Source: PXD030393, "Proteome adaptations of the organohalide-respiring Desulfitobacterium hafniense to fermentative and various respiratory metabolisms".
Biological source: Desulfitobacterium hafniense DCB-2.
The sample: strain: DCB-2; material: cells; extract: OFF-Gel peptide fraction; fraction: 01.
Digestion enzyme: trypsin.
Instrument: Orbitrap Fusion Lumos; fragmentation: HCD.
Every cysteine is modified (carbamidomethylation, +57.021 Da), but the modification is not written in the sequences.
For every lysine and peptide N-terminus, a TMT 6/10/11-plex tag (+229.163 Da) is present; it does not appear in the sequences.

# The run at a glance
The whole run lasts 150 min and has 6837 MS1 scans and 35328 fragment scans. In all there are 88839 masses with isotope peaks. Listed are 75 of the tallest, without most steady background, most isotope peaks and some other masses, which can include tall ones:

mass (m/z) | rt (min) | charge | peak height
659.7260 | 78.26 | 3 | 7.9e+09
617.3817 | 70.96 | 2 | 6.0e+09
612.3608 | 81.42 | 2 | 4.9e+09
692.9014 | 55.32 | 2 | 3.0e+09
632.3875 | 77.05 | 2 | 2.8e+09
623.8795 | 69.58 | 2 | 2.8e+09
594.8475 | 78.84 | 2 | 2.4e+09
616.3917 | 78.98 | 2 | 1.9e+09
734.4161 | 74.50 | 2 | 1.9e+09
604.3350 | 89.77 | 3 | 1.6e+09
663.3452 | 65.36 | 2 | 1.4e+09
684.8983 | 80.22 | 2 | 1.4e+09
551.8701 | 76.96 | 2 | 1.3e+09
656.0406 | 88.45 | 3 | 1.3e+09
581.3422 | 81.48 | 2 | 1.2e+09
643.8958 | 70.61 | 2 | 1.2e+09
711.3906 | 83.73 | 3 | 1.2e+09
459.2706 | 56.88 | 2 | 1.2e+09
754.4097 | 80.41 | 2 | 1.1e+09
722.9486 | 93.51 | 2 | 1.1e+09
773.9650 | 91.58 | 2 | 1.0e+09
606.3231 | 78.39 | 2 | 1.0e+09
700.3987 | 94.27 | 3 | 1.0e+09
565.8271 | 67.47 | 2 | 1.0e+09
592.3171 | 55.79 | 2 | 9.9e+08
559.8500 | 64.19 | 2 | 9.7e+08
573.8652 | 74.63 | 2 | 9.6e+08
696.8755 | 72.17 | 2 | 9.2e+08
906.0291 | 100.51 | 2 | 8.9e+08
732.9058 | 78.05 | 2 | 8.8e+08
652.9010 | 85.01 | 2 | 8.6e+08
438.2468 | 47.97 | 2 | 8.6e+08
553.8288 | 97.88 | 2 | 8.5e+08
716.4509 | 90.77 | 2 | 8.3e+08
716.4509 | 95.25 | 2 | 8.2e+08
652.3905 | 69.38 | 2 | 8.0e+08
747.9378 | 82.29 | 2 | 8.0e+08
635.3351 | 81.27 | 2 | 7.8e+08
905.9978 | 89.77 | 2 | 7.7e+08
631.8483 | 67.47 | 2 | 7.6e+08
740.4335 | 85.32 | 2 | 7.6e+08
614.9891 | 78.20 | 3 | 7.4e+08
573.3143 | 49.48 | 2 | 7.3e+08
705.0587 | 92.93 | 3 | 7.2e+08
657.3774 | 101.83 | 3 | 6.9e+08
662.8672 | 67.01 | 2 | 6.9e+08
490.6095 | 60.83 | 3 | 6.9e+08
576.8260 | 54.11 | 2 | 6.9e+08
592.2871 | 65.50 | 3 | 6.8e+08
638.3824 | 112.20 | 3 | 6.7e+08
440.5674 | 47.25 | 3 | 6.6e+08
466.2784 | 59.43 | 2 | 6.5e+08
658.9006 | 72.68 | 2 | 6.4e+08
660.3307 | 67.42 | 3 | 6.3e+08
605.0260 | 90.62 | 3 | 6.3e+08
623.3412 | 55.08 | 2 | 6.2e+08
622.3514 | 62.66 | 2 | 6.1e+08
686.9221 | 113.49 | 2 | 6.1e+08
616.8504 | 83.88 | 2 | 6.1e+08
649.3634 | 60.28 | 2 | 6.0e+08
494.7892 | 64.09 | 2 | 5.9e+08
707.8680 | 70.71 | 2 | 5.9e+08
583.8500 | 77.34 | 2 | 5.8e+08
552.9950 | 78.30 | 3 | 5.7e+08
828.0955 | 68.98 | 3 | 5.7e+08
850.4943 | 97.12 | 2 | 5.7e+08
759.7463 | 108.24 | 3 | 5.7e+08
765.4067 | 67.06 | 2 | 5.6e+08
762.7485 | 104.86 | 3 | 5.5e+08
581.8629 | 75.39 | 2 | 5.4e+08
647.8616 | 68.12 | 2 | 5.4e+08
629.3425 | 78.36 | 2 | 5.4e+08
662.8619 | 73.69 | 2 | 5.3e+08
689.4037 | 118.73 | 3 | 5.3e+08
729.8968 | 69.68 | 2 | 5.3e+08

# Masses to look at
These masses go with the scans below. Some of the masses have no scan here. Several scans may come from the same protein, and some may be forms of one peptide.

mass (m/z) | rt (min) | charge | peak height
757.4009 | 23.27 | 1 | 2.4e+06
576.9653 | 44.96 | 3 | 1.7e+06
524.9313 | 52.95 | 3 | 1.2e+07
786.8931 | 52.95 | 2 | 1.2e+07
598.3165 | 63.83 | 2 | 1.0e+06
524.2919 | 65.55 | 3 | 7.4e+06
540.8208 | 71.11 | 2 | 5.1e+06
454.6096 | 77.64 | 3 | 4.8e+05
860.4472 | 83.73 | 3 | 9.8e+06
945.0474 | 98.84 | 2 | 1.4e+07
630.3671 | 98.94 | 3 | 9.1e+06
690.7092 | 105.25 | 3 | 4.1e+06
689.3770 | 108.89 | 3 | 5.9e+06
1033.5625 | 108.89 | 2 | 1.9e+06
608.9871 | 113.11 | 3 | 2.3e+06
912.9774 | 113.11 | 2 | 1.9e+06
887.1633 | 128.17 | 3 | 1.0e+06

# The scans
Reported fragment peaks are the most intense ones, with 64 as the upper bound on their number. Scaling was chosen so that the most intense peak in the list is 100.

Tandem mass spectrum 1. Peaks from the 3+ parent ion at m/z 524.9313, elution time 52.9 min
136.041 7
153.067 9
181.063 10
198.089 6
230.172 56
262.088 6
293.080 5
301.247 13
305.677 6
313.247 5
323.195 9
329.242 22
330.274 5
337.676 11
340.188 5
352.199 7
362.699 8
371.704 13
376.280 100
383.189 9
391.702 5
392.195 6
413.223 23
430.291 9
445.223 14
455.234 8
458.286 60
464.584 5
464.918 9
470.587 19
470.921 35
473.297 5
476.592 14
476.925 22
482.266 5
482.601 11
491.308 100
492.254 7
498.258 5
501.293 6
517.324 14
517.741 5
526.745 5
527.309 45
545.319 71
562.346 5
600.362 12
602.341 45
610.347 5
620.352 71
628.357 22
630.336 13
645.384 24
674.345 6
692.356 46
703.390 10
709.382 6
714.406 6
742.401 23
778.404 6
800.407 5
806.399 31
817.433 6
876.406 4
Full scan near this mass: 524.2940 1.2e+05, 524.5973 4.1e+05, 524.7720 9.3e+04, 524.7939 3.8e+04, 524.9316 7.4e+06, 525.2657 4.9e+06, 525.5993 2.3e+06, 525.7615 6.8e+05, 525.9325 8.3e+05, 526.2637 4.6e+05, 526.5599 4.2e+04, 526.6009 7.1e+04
Peptide: VESM(+15.99)NM(+15.99)EDK (firm)
Marked peaks: y1+ at 376.280, y2+ at 491.308, y3+ at 620.352, b1+ at 329.242, b2+ at 458.286, b3+ at 545.319, b4+ at 692.356, b5+ at 806.399, y2-H2O+ at 473.297, y3-H2O+ at 602.341, y4-CH4SO+ at 703.390, y5-CH4SO+ at 817.433, b3-H2O+ at 527.309, b4-CH4SO+ at 628.357, b4-H2O+ at 674.345, b5-CH4SO+ at 742.401, a1+ at 301.247, a2+ at 430.291, a3+ at 517.324, a5+ at 778.404, int. M(+15.99)N at 262.088, intact tag at 230.172

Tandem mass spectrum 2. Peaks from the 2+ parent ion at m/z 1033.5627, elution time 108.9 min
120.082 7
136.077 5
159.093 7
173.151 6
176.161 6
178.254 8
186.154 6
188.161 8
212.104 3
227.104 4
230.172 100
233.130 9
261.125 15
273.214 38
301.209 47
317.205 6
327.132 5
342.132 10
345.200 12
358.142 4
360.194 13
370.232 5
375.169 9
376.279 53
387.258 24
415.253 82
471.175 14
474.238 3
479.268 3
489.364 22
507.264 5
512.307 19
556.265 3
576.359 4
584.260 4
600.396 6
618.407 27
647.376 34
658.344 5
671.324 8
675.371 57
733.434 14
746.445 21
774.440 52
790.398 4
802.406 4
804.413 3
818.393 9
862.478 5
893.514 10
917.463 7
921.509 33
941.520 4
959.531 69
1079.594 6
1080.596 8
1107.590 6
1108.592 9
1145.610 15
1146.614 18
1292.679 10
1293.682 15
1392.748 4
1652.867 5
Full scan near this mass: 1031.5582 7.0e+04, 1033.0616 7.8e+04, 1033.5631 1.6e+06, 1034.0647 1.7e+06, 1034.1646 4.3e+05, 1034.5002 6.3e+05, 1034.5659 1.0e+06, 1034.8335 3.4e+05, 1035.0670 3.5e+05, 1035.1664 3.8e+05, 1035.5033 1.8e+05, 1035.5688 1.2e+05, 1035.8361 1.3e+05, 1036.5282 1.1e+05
Peptide: ANPYVFWPEDEIK (firm)
Marked peaks: y1+ at 376.279, y2+ at 489.364, y3+ at 618.407, y4+ at 733.434, y5+ at 862.478, y6+ at 959.531, y7+ at 1145.610, y8+ at 1292.679, b1+ at 301.209, b2+ at 415.253, b3+ at 512.307, b4+ at 675.371, b5+ at 774.440, b6+ at 921.509, b7+ at 1107.590, y3-H2O+ at 600.396, y6-H2O+ at 941.520, b4-NH3+ at 658.344, a1+ at 273.214, a2+ at 387.258, a4+ at 647.376, a5+ at 746.445, a6+ at 893.514, a7+ at 1079.594, int. NP at 212.104, int. PE at 227.104, int. PY-CO at 233.130, int. PY at 261.125, int. PED at 342.132, int. PYV at 360.194, int. NPY at 375.169, int. PEDE at 471.175, int. NPYV at 474.238, int. PYVF at 507.264, int. PEDEI at 584.260, int. PYVFWP at 790.398, immonium F at 120.082, immonium Y at 136.077, immonium W at 159.093, intact tag at 230.172, y7+ M+1 at 1146.614, y8+ M+1 at 1293.682

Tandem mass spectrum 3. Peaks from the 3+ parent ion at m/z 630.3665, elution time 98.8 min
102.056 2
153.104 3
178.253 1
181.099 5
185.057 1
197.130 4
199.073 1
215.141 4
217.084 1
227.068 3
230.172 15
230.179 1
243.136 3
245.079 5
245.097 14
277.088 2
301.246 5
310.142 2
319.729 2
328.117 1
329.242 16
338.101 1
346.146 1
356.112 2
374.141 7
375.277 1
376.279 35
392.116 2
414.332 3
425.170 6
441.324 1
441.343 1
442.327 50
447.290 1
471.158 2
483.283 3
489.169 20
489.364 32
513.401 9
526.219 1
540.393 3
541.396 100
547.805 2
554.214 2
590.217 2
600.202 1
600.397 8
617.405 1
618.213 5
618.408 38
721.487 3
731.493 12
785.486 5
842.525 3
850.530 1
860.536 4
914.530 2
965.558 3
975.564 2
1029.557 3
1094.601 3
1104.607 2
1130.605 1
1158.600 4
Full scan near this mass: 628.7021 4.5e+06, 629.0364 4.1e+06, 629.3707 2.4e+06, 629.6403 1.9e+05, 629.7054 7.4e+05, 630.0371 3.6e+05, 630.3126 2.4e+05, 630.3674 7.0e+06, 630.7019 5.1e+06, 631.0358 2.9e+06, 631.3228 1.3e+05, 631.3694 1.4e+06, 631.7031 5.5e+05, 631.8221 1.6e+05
Peptide: VLVPM(+15.99)EDEIEIK (firm)
Marked peaks: y1+ at 376.279, y2+ at 489.364, y3+ at 618.408, y4+ at 731.493, y5+ at 860.536, y6+ at 975.564, y7+ at 1104.607, b1+ at 329.242, b2+ at 442.327, b3+ at 541.396, b5+ at 785.486, b6+ at 914.530, b7+ at 1029.557, b8+ at 1158.600, y3-H2O+ at 600.397, y5-H2O+ at 842.525, b5-CH4SO+ at 721.487, b6-CH4SO+ at 850.530, b7-CH4SO+ at 965.558, b8-CH4SO+ at 1094.601, a1+ at 301.246, a2+ at 414.332, a3+ at 513.401, a8+ at 1130.605, int. VP at 197.130, int. EI-CO at 215.141, int. ED-CO at 217.084, int. ED-H2O at 227.068, int. EI at 243.136, int. ED at 245.079, int. PM(+15.99) at 245.097, int. M(+15.99)E at 277.088, int. PM(+15.99)E at 374.141, int. M(+15.99)ED at 392.116, int. PM(+15.99)ED at 489.169, int. PM(+15.99)EDE at 618.213, immonium E at 102.056, intact tag at 230.172

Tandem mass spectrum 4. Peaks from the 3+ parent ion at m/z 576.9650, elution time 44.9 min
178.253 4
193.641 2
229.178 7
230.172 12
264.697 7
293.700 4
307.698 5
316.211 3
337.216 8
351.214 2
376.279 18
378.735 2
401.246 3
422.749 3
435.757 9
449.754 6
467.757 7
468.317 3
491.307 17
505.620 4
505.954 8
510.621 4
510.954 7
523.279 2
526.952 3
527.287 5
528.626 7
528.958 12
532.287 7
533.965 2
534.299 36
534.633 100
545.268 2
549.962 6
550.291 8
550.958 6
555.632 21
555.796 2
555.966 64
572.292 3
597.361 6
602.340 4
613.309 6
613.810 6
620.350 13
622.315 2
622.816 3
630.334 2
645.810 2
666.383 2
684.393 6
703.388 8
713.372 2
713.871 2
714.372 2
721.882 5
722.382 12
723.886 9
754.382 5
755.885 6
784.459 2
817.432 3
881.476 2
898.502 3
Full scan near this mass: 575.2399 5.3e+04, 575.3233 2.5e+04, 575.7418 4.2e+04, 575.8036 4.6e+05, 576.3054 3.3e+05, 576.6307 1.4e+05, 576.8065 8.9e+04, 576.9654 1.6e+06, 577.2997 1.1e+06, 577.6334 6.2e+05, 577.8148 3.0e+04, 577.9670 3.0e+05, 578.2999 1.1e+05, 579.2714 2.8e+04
Compared with scan 1, this peptide measures about 156.10 Da heavier. Recurring here: scan 1's y1+, y2+ and y3+.
Peptide: RVESM(+15.99)NM(+15.99)EDK (good)
Marked peaks: y1+ at 376.279, y2+ at 491.307, y3+ at 620.350, b1++ at 193.641, b3++ at 307.698, b4++ at 351.214, y3-H2O+ at 602.340, y4-CH4SO+ at 703.388, y5-CH4SO+ at 817.432, b2-NH3+ at 468.317, b3-NH3+ at 597.361, b4-NH3+ at 684.393, b5-CH4SO+ at 784.459, b6-CH4SO+ at 898.502, precursor-CH4SO+++ at 555.632, intact tag at 230.172

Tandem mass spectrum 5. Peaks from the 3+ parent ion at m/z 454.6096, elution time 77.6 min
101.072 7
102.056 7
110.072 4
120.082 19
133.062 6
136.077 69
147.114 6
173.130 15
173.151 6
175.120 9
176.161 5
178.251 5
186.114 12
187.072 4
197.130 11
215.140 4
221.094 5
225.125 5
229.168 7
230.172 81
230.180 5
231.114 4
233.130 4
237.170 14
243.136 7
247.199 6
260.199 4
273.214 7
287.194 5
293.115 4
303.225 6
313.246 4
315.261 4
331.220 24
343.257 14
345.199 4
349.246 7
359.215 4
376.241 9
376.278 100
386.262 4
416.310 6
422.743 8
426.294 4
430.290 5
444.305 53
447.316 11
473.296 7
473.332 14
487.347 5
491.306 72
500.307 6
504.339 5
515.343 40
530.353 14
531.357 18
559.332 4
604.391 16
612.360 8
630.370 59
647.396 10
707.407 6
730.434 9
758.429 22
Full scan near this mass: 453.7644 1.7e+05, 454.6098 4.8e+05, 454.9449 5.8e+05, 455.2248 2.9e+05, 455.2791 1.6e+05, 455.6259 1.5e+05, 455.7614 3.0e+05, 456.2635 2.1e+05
Peptide: TLADQLDK (firm)
Marked peaks: y1+ at 376.278, y2+ at 491.306, y3+ at 604.391, b1+ at 331.220, b2+ at 444.305, b3+ at 515.343, b4+ at 630.370, b5+ at 758.429, y2-H2O+ at 473.296, b2-H2O+ at 426.294, b4-H2O+ at 612.360, a1+ at 303.225, a2+ at 416.310, a3+ at 487.347, a5+ at 730.434, int. AD at 187.072, immonium Q at 101.072, intact tag at 230.172

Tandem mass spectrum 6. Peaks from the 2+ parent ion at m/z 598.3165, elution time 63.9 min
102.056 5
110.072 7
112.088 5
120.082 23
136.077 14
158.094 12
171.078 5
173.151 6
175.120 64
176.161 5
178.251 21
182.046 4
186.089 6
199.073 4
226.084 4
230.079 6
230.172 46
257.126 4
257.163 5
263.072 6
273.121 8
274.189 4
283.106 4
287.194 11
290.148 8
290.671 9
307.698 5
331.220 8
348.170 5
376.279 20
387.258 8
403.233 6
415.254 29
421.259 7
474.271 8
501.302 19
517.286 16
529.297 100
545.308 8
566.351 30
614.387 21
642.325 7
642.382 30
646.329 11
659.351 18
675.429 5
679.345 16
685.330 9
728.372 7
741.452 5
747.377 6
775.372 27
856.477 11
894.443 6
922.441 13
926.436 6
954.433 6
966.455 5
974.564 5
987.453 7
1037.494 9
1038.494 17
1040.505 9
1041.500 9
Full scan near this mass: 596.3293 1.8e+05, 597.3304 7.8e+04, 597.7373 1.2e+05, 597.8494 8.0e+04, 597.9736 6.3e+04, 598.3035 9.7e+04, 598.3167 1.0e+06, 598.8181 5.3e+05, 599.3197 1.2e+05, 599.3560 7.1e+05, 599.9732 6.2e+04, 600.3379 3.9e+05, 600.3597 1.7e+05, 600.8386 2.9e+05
Peptide: TADEEFVR (firm)
Marked peaks: y1+ at 175.120, y2+ at 274.189, y3+ at 421.259, y5+ at 679.345, b1+ at 331.220, b3+ at 517.286, b4+ at 646.329, b5+ at 775.372, b6+ at 922.441, y1-NH3+ at 158.094, y2-NH3+ at 257.163, a5+ at 747.377, a6+ at 894.443, immonium E at 102.056, immonium R-NH3 at 112.088, immonium F at 120.082, intact tag at 230.172

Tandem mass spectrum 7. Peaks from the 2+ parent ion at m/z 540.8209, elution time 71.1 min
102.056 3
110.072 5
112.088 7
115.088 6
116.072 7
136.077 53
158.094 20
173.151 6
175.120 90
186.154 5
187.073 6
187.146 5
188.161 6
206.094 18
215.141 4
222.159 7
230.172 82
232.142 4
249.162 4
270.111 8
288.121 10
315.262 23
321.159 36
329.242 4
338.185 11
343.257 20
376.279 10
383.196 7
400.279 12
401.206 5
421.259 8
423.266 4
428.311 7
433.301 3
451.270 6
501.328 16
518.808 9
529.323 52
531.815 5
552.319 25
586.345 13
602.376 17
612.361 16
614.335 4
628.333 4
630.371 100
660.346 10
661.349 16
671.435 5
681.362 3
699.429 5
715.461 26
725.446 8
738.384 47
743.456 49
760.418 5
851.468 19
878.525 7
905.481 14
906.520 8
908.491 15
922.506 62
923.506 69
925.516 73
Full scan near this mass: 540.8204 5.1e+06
Peptide: IGETIYR (firm)
Marked peaks: y1+ at 175.120, y2+ at 338.185, y3+ at 451.270, y4+ at 552.319, y5+ at 681.362, y6+ at 738.384, b1+ at 343.257, b2+ at 400.279, b3+ at 529.323, b4+ at 630.371, b5+ at 743.456, b6+ at 906.520, y1-NH3+ at 158.094, y2-NH3+ at 321.159, b4-H2O+ at 612.361, b5-H2O+ at 725.446, a1+ at 315.262, a3+ at 501.328, a4+ at 602.376, a5+ at 715.461, a6+ at 878.525, precursor-H2O++ at 531.815, int. GE at 187.073, int. TI-CO at 187.146, int. TI at 215.141, int. GET-H2O at 270.111, int. GET at 288.121, int. GETI at 401.206, immonium E at 102.056, immonium R-NH3 at 112.088, immonium Y at 136.077, intact tag at 230.172

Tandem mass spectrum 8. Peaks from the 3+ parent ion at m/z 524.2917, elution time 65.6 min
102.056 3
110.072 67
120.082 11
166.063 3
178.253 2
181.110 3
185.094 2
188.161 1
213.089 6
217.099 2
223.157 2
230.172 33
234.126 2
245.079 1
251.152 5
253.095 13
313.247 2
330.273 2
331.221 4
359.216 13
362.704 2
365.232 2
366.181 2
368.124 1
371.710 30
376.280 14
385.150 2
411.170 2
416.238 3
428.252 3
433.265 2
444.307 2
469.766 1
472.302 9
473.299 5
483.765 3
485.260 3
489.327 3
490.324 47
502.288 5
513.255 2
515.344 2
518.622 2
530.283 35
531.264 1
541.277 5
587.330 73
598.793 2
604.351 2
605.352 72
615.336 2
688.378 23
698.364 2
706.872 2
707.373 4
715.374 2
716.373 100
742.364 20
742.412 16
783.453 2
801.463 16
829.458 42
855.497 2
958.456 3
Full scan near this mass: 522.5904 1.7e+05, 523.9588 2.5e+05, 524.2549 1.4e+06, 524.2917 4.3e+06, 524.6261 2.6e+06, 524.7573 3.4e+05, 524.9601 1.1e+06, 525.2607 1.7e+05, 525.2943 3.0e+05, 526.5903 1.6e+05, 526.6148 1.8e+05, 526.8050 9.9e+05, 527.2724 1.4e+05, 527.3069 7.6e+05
Peptide: ELDELHDNK (firm)
Marked peaks: y1+ at 376.280, y2+ at 490.324, y3+ at 605.352, y4+ at 742.412, y4++ at 371.710, y5+ at 855.497, y5++ at 428.252, b1+ at 359.216, b2+ at 472.302, b3+ at 587.330, b4+ at 716.373, b5+ at 829.458, b6++ at 483.765, b7++ at 541.277, y2-NH3+ at 473.299, y4-H2O++ at 362.704, b4-H2O+ at 698.364, a1+ at 331.221, a2+ at 444.307, a4+ at 688.378, a5+ at 801.463, precursor-NH3+++ at 518.622, int. LH-CO at 223.157, int. DE at 245.079, int. LH at 251.152, int. HD at 253.095, int. LHD at 366.181, immonium E at 102.056, immonium H at 110.072, intact tag at 230.172

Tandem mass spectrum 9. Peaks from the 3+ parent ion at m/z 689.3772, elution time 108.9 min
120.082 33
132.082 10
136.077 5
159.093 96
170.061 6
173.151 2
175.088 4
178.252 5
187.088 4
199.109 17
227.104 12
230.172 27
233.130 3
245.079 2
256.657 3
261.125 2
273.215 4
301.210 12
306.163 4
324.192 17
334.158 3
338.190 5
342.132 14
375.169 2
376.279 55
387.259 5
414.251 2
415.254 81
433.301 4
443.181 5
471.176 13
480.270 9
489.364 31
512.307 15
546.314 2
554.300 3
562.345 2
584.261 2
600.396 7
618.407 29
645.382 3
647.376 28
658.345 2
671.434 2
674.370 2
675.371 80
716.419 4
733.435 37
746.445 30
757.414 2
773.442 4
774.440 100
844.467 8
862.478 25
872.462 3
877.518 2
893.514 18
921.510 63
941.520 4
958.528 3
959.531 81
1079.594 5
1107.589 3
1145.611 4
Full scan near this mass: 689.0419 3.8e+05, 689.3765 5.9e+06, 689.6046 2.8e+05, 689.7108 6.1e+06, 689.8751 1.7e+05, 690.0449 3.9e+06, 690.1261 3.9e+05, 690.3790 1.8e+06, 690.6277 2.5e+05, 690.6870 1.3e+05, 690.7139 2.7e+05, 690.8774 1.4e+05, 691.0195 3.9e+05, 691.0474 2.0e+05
Same neutral mass as scan 2, in a different charge state and at about the same time. Shared peaks include that scan's b7+, y1+, y2+, y3+, y4+, y5+, y6+ and y7+.
Peptide: ANPYVFWPEDEIK (firm)
Marked peaks: y1+ at 376.279, y2+ at 489.364, y3+ at 618.407, y4+ at 733.435, y5+ at 862.478, y6+ at 959.531, y6++ at 480.270, y7+ at 1145.611, b1+ at 301.210, b2+ at 415.254, b3+ at 512.307, b4+ at 675.371, b5+ at 774.440, b6+ at 921.510, b7+ at 1107.589, y3-H2O+ at 600.396, y5-H2O+ at 844.467, y6-H2O+ at 941.520, b4-NH3+ at 658.345, b5-NH3+ at 757.414, a1+ at 273.215, a2+ at 387.259, a4+ at 647.376, a5+ at 746.445, a6+ at 893.514, a7+ at 1079.594, int. PE-CO at 199.109, int. PE at 227.104, int. PY-CO at 233.130, int. ED at 245.079, int. PY at 261.125, int. FW-CO at 306.163, int. FW at 334.158, int. PED at 342.132, int. NPY at 375.169, int. PEDE at 471.176, int. PEDEI at 584.261, immonium F at 120.082, immonium Y at 136.077, immonium W at 159.093, intact tag at 230.172

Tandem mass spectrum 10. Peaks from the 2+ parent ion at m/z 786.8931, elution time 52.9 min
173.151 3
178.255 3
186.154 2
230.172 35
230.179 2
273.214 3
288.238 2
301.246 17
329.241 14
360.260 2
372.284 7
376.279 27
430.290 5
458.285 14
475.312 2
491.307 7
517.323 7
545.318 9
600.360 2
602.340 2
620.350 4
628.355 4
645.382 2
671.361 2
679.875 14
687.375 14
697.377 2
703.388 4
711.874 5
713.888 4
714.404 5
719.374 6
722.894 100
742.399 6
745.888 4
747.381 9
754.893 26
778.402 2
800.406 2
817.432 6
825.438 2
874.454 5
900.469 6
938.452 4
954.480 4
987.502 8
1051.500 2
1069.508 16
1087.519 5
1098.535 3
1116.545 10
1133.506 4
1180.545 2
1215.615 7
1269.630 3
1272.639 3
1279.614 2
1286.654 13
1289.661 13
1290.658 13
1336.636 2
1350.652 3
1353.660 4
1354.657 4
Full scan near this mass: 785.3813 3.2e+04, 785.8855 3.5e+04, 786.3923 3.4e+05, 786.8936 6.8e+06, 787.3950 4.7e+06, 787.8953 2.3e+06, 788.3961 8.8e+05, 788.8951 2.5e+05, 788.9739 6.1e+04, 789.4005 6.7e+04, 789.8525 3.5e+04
Same neutral mass as scan 1, at another charge and at about the same time. Shared peaks include that scan's b1+, b2+, b3+, y1+, y2+ and y3+.
Peptide: VESM(+15.99)NM(+15.99)EDK (firm)
Marked peaks: y1+ at 376.279, y2+ at 491.307, y3+ at 620.350, b1+ at 329.241, b2+ at 458.285, b3+ at 545.318, y3-H2O+ at 602.340, y4-CH4SO+ at 703.388, y5-CH4SO+ at 817.432, y7-CH4SO+ at 1051.500, y8-CH4SO+ at 1180.545, b4-CH4SO+ at 628.355, b5-CH4SO+ at 742.399, b8-CH4SO+ at 1133.506, a1+ at 301.246, a2+ at 430.290, a3+ at 517.323, precursor-CH4SO++ at 754.893, intact tag at 230.172

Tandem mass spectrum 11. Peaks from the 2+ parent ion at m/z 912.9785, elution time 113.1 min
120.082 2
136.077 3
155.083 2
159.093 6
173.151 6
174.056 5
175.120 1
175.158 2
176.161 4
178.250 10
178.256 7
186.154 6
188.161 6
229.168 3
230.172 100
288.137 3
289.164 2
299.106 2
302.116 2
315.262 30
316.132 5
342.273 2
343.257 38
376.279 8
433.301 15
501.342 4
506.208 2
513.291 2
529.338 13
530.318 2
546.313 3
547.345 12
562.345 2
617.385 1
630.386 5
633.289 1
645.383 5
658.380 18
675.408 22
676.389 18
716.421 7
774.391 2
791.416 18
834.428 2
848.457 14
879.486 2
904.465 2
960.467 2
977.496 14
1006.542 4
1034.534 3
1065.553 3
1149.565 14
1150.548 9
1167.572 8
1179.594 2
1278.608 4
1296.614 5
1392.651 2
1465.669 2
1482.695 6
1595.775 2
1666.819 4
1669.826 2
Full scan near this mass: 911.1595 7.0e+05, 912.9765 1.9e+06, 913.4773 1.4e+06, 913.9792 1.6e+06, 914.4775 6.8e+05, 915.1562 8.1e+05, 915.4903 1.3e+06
Peptide: IWEW(+3.99)WDENGK (good)
Marked peaks: y1+ at 376.279, y2+ at 433.301, y3+ at 547.345, y4+ at 676.389, y5+ at 791.416, y6+ at 977.496, y7+ at 1167.572, y8+ at 1296.614, y9+ at 1482.695, b1+ at 343.257, b2+ at 529.338, b3+ at 658.380, b4+ at 848.457, b5+ at 1034.534, b6+ at 1149.565, b7+ at 1278.608, b8+ at 1392.651, y3-NH3+ at 530.318, y5-NH3+ at 774.391, y6-NH3+ at 960.467, y7-NH3+ at 1150.548, y9-NH3+ at 1465.669, a1+ at 315.262, a2+ at 501.342, a3+ at 630.386, a5+ at 1006.542, precursor-NH3++ at 904.465, int. WE-CO at 288.137, int. WD at 302.116, int. WE at 316.132, int. WEW(+3.99) at 506.208, immonium W at 159.093, intact tag at 230.172

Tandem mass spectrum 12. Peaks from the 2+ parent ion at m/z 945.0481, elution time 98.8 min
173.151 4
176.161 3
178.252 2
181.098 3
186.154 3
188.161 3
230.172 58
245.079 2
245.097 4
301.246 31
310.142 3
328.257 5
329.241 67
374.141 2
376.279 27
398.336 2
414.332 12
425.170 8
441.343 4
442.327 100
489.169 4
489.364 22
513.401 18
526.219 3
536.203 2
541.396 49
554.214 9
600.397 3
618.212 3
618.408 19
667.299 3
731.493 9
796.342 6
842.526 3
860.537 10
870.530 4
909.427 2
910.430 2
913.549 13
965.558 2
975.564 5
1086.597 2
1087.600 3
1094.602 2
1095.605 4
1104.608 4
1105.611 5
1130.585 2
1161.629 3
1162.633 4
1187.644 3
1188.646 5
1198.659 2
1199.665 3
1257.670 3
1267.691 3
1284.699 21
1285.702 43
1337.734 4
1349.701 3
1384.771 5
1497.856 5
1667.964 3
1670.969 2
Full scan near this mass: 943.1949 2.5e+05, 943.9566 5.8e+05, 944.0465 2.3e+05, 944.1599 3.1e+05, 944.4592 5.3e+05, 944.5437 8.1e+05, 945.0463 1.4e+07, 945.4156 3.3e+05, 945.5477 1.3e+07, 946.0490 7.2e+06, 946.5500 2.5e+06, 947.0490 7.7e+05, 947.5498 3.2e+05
Same neutral mass as scan 3, in a different charge state and at about the same time. Shared peaks include that scan's b3+, y1+, y2+, y3+, y4+, y5+, y6+ and y7+.
Peptide: VLVPM(+15.99)EDEIEIK (firm)
Marked peaks: y1+ at 376.279, y2+ at 489.364, y3+ at 618.408, y4+ at 731.493, y5+ at 860.537, y6+ at 975.564, y7+ at 1104.608, b1+ at 329.241, b2+ at 442.327, b3+ at 541.396, y3-H2O+ at 600.397, y5-H2O+ at 842.526, y7-H2O+ at 1086.597, y8-CH4SO+ at 1187.644, y9-CH4SO+ at 1284.699, b7-CH4SO+ at 965.558, b8-CH4SO+ at 1094.602, a1+ at 301.246, a2+ at 414.332, a3+ at 513.401, int. ED at 245.079, int. PM(+15.99) at 245.097, int. PM(+15.99)E at 374.141, int. PM(+15.99)ED at 489.169, int. PM(+15.99)EDE at 618.212, intact tag at 230.172, y7+ M+1 at 1105.611, y8-CH4SO+ M+1 at 1188.646

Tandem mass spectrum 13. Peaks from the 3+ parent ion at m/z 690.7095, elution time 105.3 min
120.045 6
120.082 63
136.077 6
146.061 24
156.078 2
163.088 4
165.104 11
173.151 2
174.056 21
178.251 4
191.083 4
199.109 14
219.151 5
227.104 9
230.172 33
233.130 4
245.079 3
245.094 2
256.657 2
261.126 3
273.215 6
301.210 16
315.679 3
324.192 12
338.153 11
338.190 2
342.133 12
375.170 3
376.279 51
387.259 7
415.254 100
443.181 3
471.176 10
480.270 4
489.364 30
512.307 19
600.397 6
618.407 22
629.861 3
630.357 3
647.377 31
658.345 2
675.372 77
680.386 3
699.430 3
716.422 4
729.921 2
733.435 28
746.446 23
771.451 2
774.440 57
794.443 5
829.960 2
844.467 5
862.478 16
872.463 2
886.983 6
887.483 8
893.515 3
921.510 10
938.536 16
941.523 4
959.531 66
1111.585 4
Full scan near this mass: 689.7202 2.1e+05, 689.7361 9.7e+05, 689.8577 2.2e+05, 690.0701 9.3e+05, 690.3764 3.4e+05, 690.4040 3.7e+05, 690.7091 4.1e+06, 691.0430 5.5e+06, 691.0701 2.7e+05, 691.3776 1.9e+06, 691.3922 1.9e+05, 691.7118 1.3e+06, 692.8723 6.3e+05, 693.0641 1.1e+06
Compared with scan 2, the neutral mass is about 4.00 Da heavier. The peaks in common include that scan's b5+, b6+, y1+, y2+, y3+, y4+, y5+ and y6+. Shifted by that mass: that scan's b7+ to 1111.585.
Peptide: ANPYVFW(+3.99)PEDEIK (good)
Marked peaks: y1+ at 376.279, y2+ at 489.364, y3+ at 618.407, y4+ at 733.435, y5+ at 862.478, y6+ at 959.531, y6++ at 480.270, b1+ at 301.210, b2+ at 415.254, b3+ at 512.307, b4+ at 675.372, b5+ at 774.440, b6+ at 921.510, b7+ at 1111.585, y3-H2O+ at 600.397, y5-H2O+ at 844.467, y6-H2O+ at 941.523, b4-NH3+ at 658.345, a1+ at 273.215, a2+ at 387.259, a4+ at 647.377, a5+ at 746.446, a6+ at 893.515, int. PE-CO at 199.109, int. PE at 227.104, int. PY-CO at 233.130, int. ED at 245.079, int. PY at 261.126, int. FW(+3.99) at 338.153, int. PED at 342.133, int. NPY at 375.170, int. PEDE at 471.176, immonium F at 120.082, immonium Y at 136.077, intact tag at 230.172

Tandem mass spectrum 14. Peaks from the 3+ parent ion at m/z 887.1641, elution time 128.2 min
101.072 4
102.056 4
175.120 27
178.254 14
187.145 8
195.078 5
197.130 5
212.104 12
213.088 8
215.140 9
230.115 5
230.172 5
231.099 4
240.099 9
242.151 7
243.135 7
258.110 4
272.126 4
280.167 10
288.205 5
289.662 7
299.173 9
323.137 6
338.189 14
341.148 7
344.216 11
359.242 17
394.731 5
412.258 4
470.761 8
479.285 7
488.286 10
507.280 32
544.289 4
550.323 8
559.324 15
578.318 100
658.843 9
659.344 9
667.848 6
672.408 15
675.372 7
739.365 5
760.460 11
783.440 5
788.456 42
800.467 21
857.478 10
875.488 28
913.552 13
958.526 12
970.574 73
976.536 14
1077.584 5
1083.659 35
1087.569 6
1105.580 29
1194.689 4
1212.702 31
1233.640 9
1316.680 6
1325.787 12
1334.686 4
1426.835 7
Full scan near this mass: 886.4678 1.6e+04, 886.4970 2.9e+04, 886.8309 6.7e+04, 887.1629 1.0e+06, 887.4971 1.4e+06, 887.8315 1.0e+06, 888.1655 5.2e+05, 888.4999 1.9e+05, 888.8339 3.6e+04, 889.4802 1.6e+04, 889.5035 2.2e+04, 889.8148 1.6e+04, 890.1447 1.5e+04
Peptide: NYAPLSTEQTLELGIQIAEAIR (firm)
Marked peaks: y1+ at 175.120, y2+ at 288.205, y3+ at 359.242, y4+ at 488.286, y5+ at 559.324, y5++ at 280.167, y6+ at 672.408, y7+ at 800.467, y8+ at 913.552, y9+ at 970.574, y10+ at 1083.659, y11+ at 1212.702, y12+ at 1325.787, y13+ at 1426.835, b1+ at 344.216, b2+ at 507.280, b3+ at 578.318, b4+ at 675.372, b5+ at 788.456, b6+ at 875.488, b7+ at 976.536, b8+ at 1105.580, b9+ at 1233.640, b10+ at 1334.686, y7-NH3+ at 783.440, y11-H2O+ at 1194.689, b6-H2O+ at 857.478, b7-H2O+ at 958.526, b8-H2O+ at 1087.569, b10-H2O+ at 1316.680, a2+ at 479.285, a3+ at 550.323, a5+ at 760.460, a8+ at 1077.584, int. TL-CO at 187.145, int. TL-H2O at 197.130, int. QT-H2O at 212.104, int. TE-H2O at 213.088, int. TL at 215.140, int. QT at 230.115, int. TE at 231.099, int. EQ-H2O at 240.099, int. IQ at 242.151, int. LE at 243.135, int. EQ at 258.110, int. AEA at 272.126, int. GIQ at 299.173, int. LGIQ at 412.258, immonium Q at 101.072, immonium E at 102.056, intact tag at 230.172

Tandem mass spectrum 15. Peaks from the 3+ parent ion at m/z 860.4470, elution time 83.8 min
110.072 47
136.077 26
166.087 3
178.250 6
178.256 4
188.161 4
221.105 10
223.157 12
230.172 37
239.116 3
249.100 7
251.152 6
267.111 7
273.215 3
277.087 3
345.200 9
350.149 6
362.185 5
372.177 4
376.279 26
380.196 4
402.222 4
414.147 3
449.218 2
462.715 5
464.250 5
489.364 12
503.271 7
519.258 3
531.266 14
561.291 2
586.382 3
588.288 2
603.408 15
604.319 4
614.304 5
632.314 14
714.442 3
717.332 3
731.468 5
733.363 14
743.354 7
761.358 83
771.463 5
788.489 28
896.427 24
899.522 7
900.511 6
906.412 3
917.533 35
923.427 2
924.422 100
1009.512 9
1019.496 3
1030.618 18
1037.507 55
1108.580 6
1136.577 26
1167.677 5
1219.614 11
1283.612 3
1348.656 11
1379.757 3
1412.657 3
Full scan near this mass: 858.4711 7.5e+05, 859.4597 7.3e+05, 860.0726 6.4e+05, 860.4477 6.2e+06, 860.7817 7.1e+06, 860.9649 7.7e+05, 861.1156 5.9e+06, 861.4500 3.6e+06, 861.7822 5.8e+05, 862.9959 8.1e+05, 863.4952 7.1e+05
Peptide: DGETEYIVM(+15.99)EHIEGQNLK (firm)
Marked peaks: y1+ at 376.279, y2+ at 489.364, y3+ at 603.408, y4+ at 731.468, y5+ at 788.489, y6+ at 917.533, y7+ at 1030.618, y8+ at 1167.677, b1+ at 345.200, b2+ at 402.222, b3+ at 531.266, b4+ at 632.314, b5+ at 761.358, b6+ at 924.422, b7+ at 1037.507, b8+ at 1136.577, b9+ at 1283.612, b10+ at 1412.657, b13++ at 896.427, y3-NH3+ at 586.382, y4-NH3+ at 714.442, y5-NH3+ at 771.463, y6-H2O+ at 899.522, y6-NH3+ at 900.511, y10-CH4SO+ at 1379.757, b4-H2O+ at 614.304, b5-H2O+ at 743.354, b6-H2O+ at 906.412, b7-H2O+ at 1019.496, b9-CH4SO+ at 1219.614, b10-CH4SO+ at 1348.656, a3+ at 503.271, a4+ at 604.319, a5+ at 733.363, a7+ at 1009.512, a8+ at 1108.580, int. HI-CO at 223.157, int. EH-CO at 239.116, int. EH-H2O at 249.100, int. HI at 251.152, int. EH at 267.111, int. M(+15.99)E at 277.087, int. EHI-H2O at 362.185, int. EHI at 380.196, int. M(+15.99)EH at 414.147, immonium H at 110.072, immonium Y at 136.077, intact tag at 230.172

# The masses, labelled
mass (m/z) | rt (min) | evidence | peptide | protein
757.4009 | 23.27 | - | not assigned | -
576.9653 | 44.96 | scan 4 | RVESM(+15.99)NM(+15.99)EDK | nusG
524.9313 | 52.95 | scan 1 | VESM(+15.99)NM(+15.99)EDK | nusG
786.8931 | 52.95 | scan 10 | VESM(+15.99)NM(+15.99)EDK | nusG
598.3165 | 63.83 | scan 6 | TADEEFVR | non-specific serine/threonine protein kinase (B8FS72)
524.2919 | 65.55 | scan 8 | ELDELHDNK | Isoprenyl transferase (B8FRG1)
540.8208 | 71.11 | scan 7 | IGETIYR | Sulfite reductase, dissimilatory-type alpha subunit (B8G0Q1)
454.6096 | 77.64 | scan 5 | TLADQLDK | Isoprenyl transferase (B8FRG1)
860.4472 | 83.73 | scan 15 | DGETEYIVM(+15.99)EHIEGQNLK | non-specific serine/threonine protein kinase (B8FS72)
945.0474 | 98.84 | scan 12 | VLVPM(+15.99)EDEIEIK | nusG
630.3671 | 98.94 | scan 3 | VLVPM(+15.99)EDEIEIK | nusG
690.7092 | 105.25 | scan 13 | ANPYVFW(+3.99)PEDEIK | Sulfite reductase, dissimilatory-type alpha subunit (B8G0Q1)
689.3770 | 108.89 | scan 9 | ANPYVFWPEDEIK | Sulfite reductase, dissimilatory-type alpha subunit (B8G0Q1)
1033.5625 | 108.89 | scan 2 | ANPYVFWPEDEIK | Sulfite reductase, dissimilatory-type alpha subunit (B8G0Q1)
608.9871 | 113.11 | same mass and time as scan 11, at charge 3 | IWEW(+3.99)WDENGK | Sulfite reductase, dissimilatory-type alpha subunit (B8G0Q1)
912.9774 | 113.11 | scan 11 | IWEW(+3.99)WDENGK | Sulfite reductase, dissimilatory-type alpha subunit (B8G0Q1)
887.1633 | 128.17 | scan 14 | NYAPLSTEQTLELGIQIAEAIR | non-specific serine/threonine protein kinase (B8FS72)

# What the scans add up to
- Scans 1, 3, 4, 10 and 12: 3 peptides of Transcription termination/antitermination protein NusG (nusG, B8G1U9). These scans cover residues 25-34 and 38-49 of its 175 residues.
- Scans 2, 7, 9, 11 and 13: 3 peptides of Sulfite reductase, dissimilatory-type alpha subunit (Dhaf_0252, B8G0Q1). These scans cover residues 340-349, 354-360 and 384-396 of its 397 residues.
- Scans 5 and 8: 2 peptides of Isoprenyl transferase (Dhaf_3705, B8FRG1). These scans cover residues 14-21 and 103-111 of its 256 residues.
- Scans 6, 14 and 15: 3 peptides of non-specific serine/threonine protein kinase (Dhaf_3844, B8FS72). These scans cover residues 45-52, 78-95 and 100-121 of its 579 residues.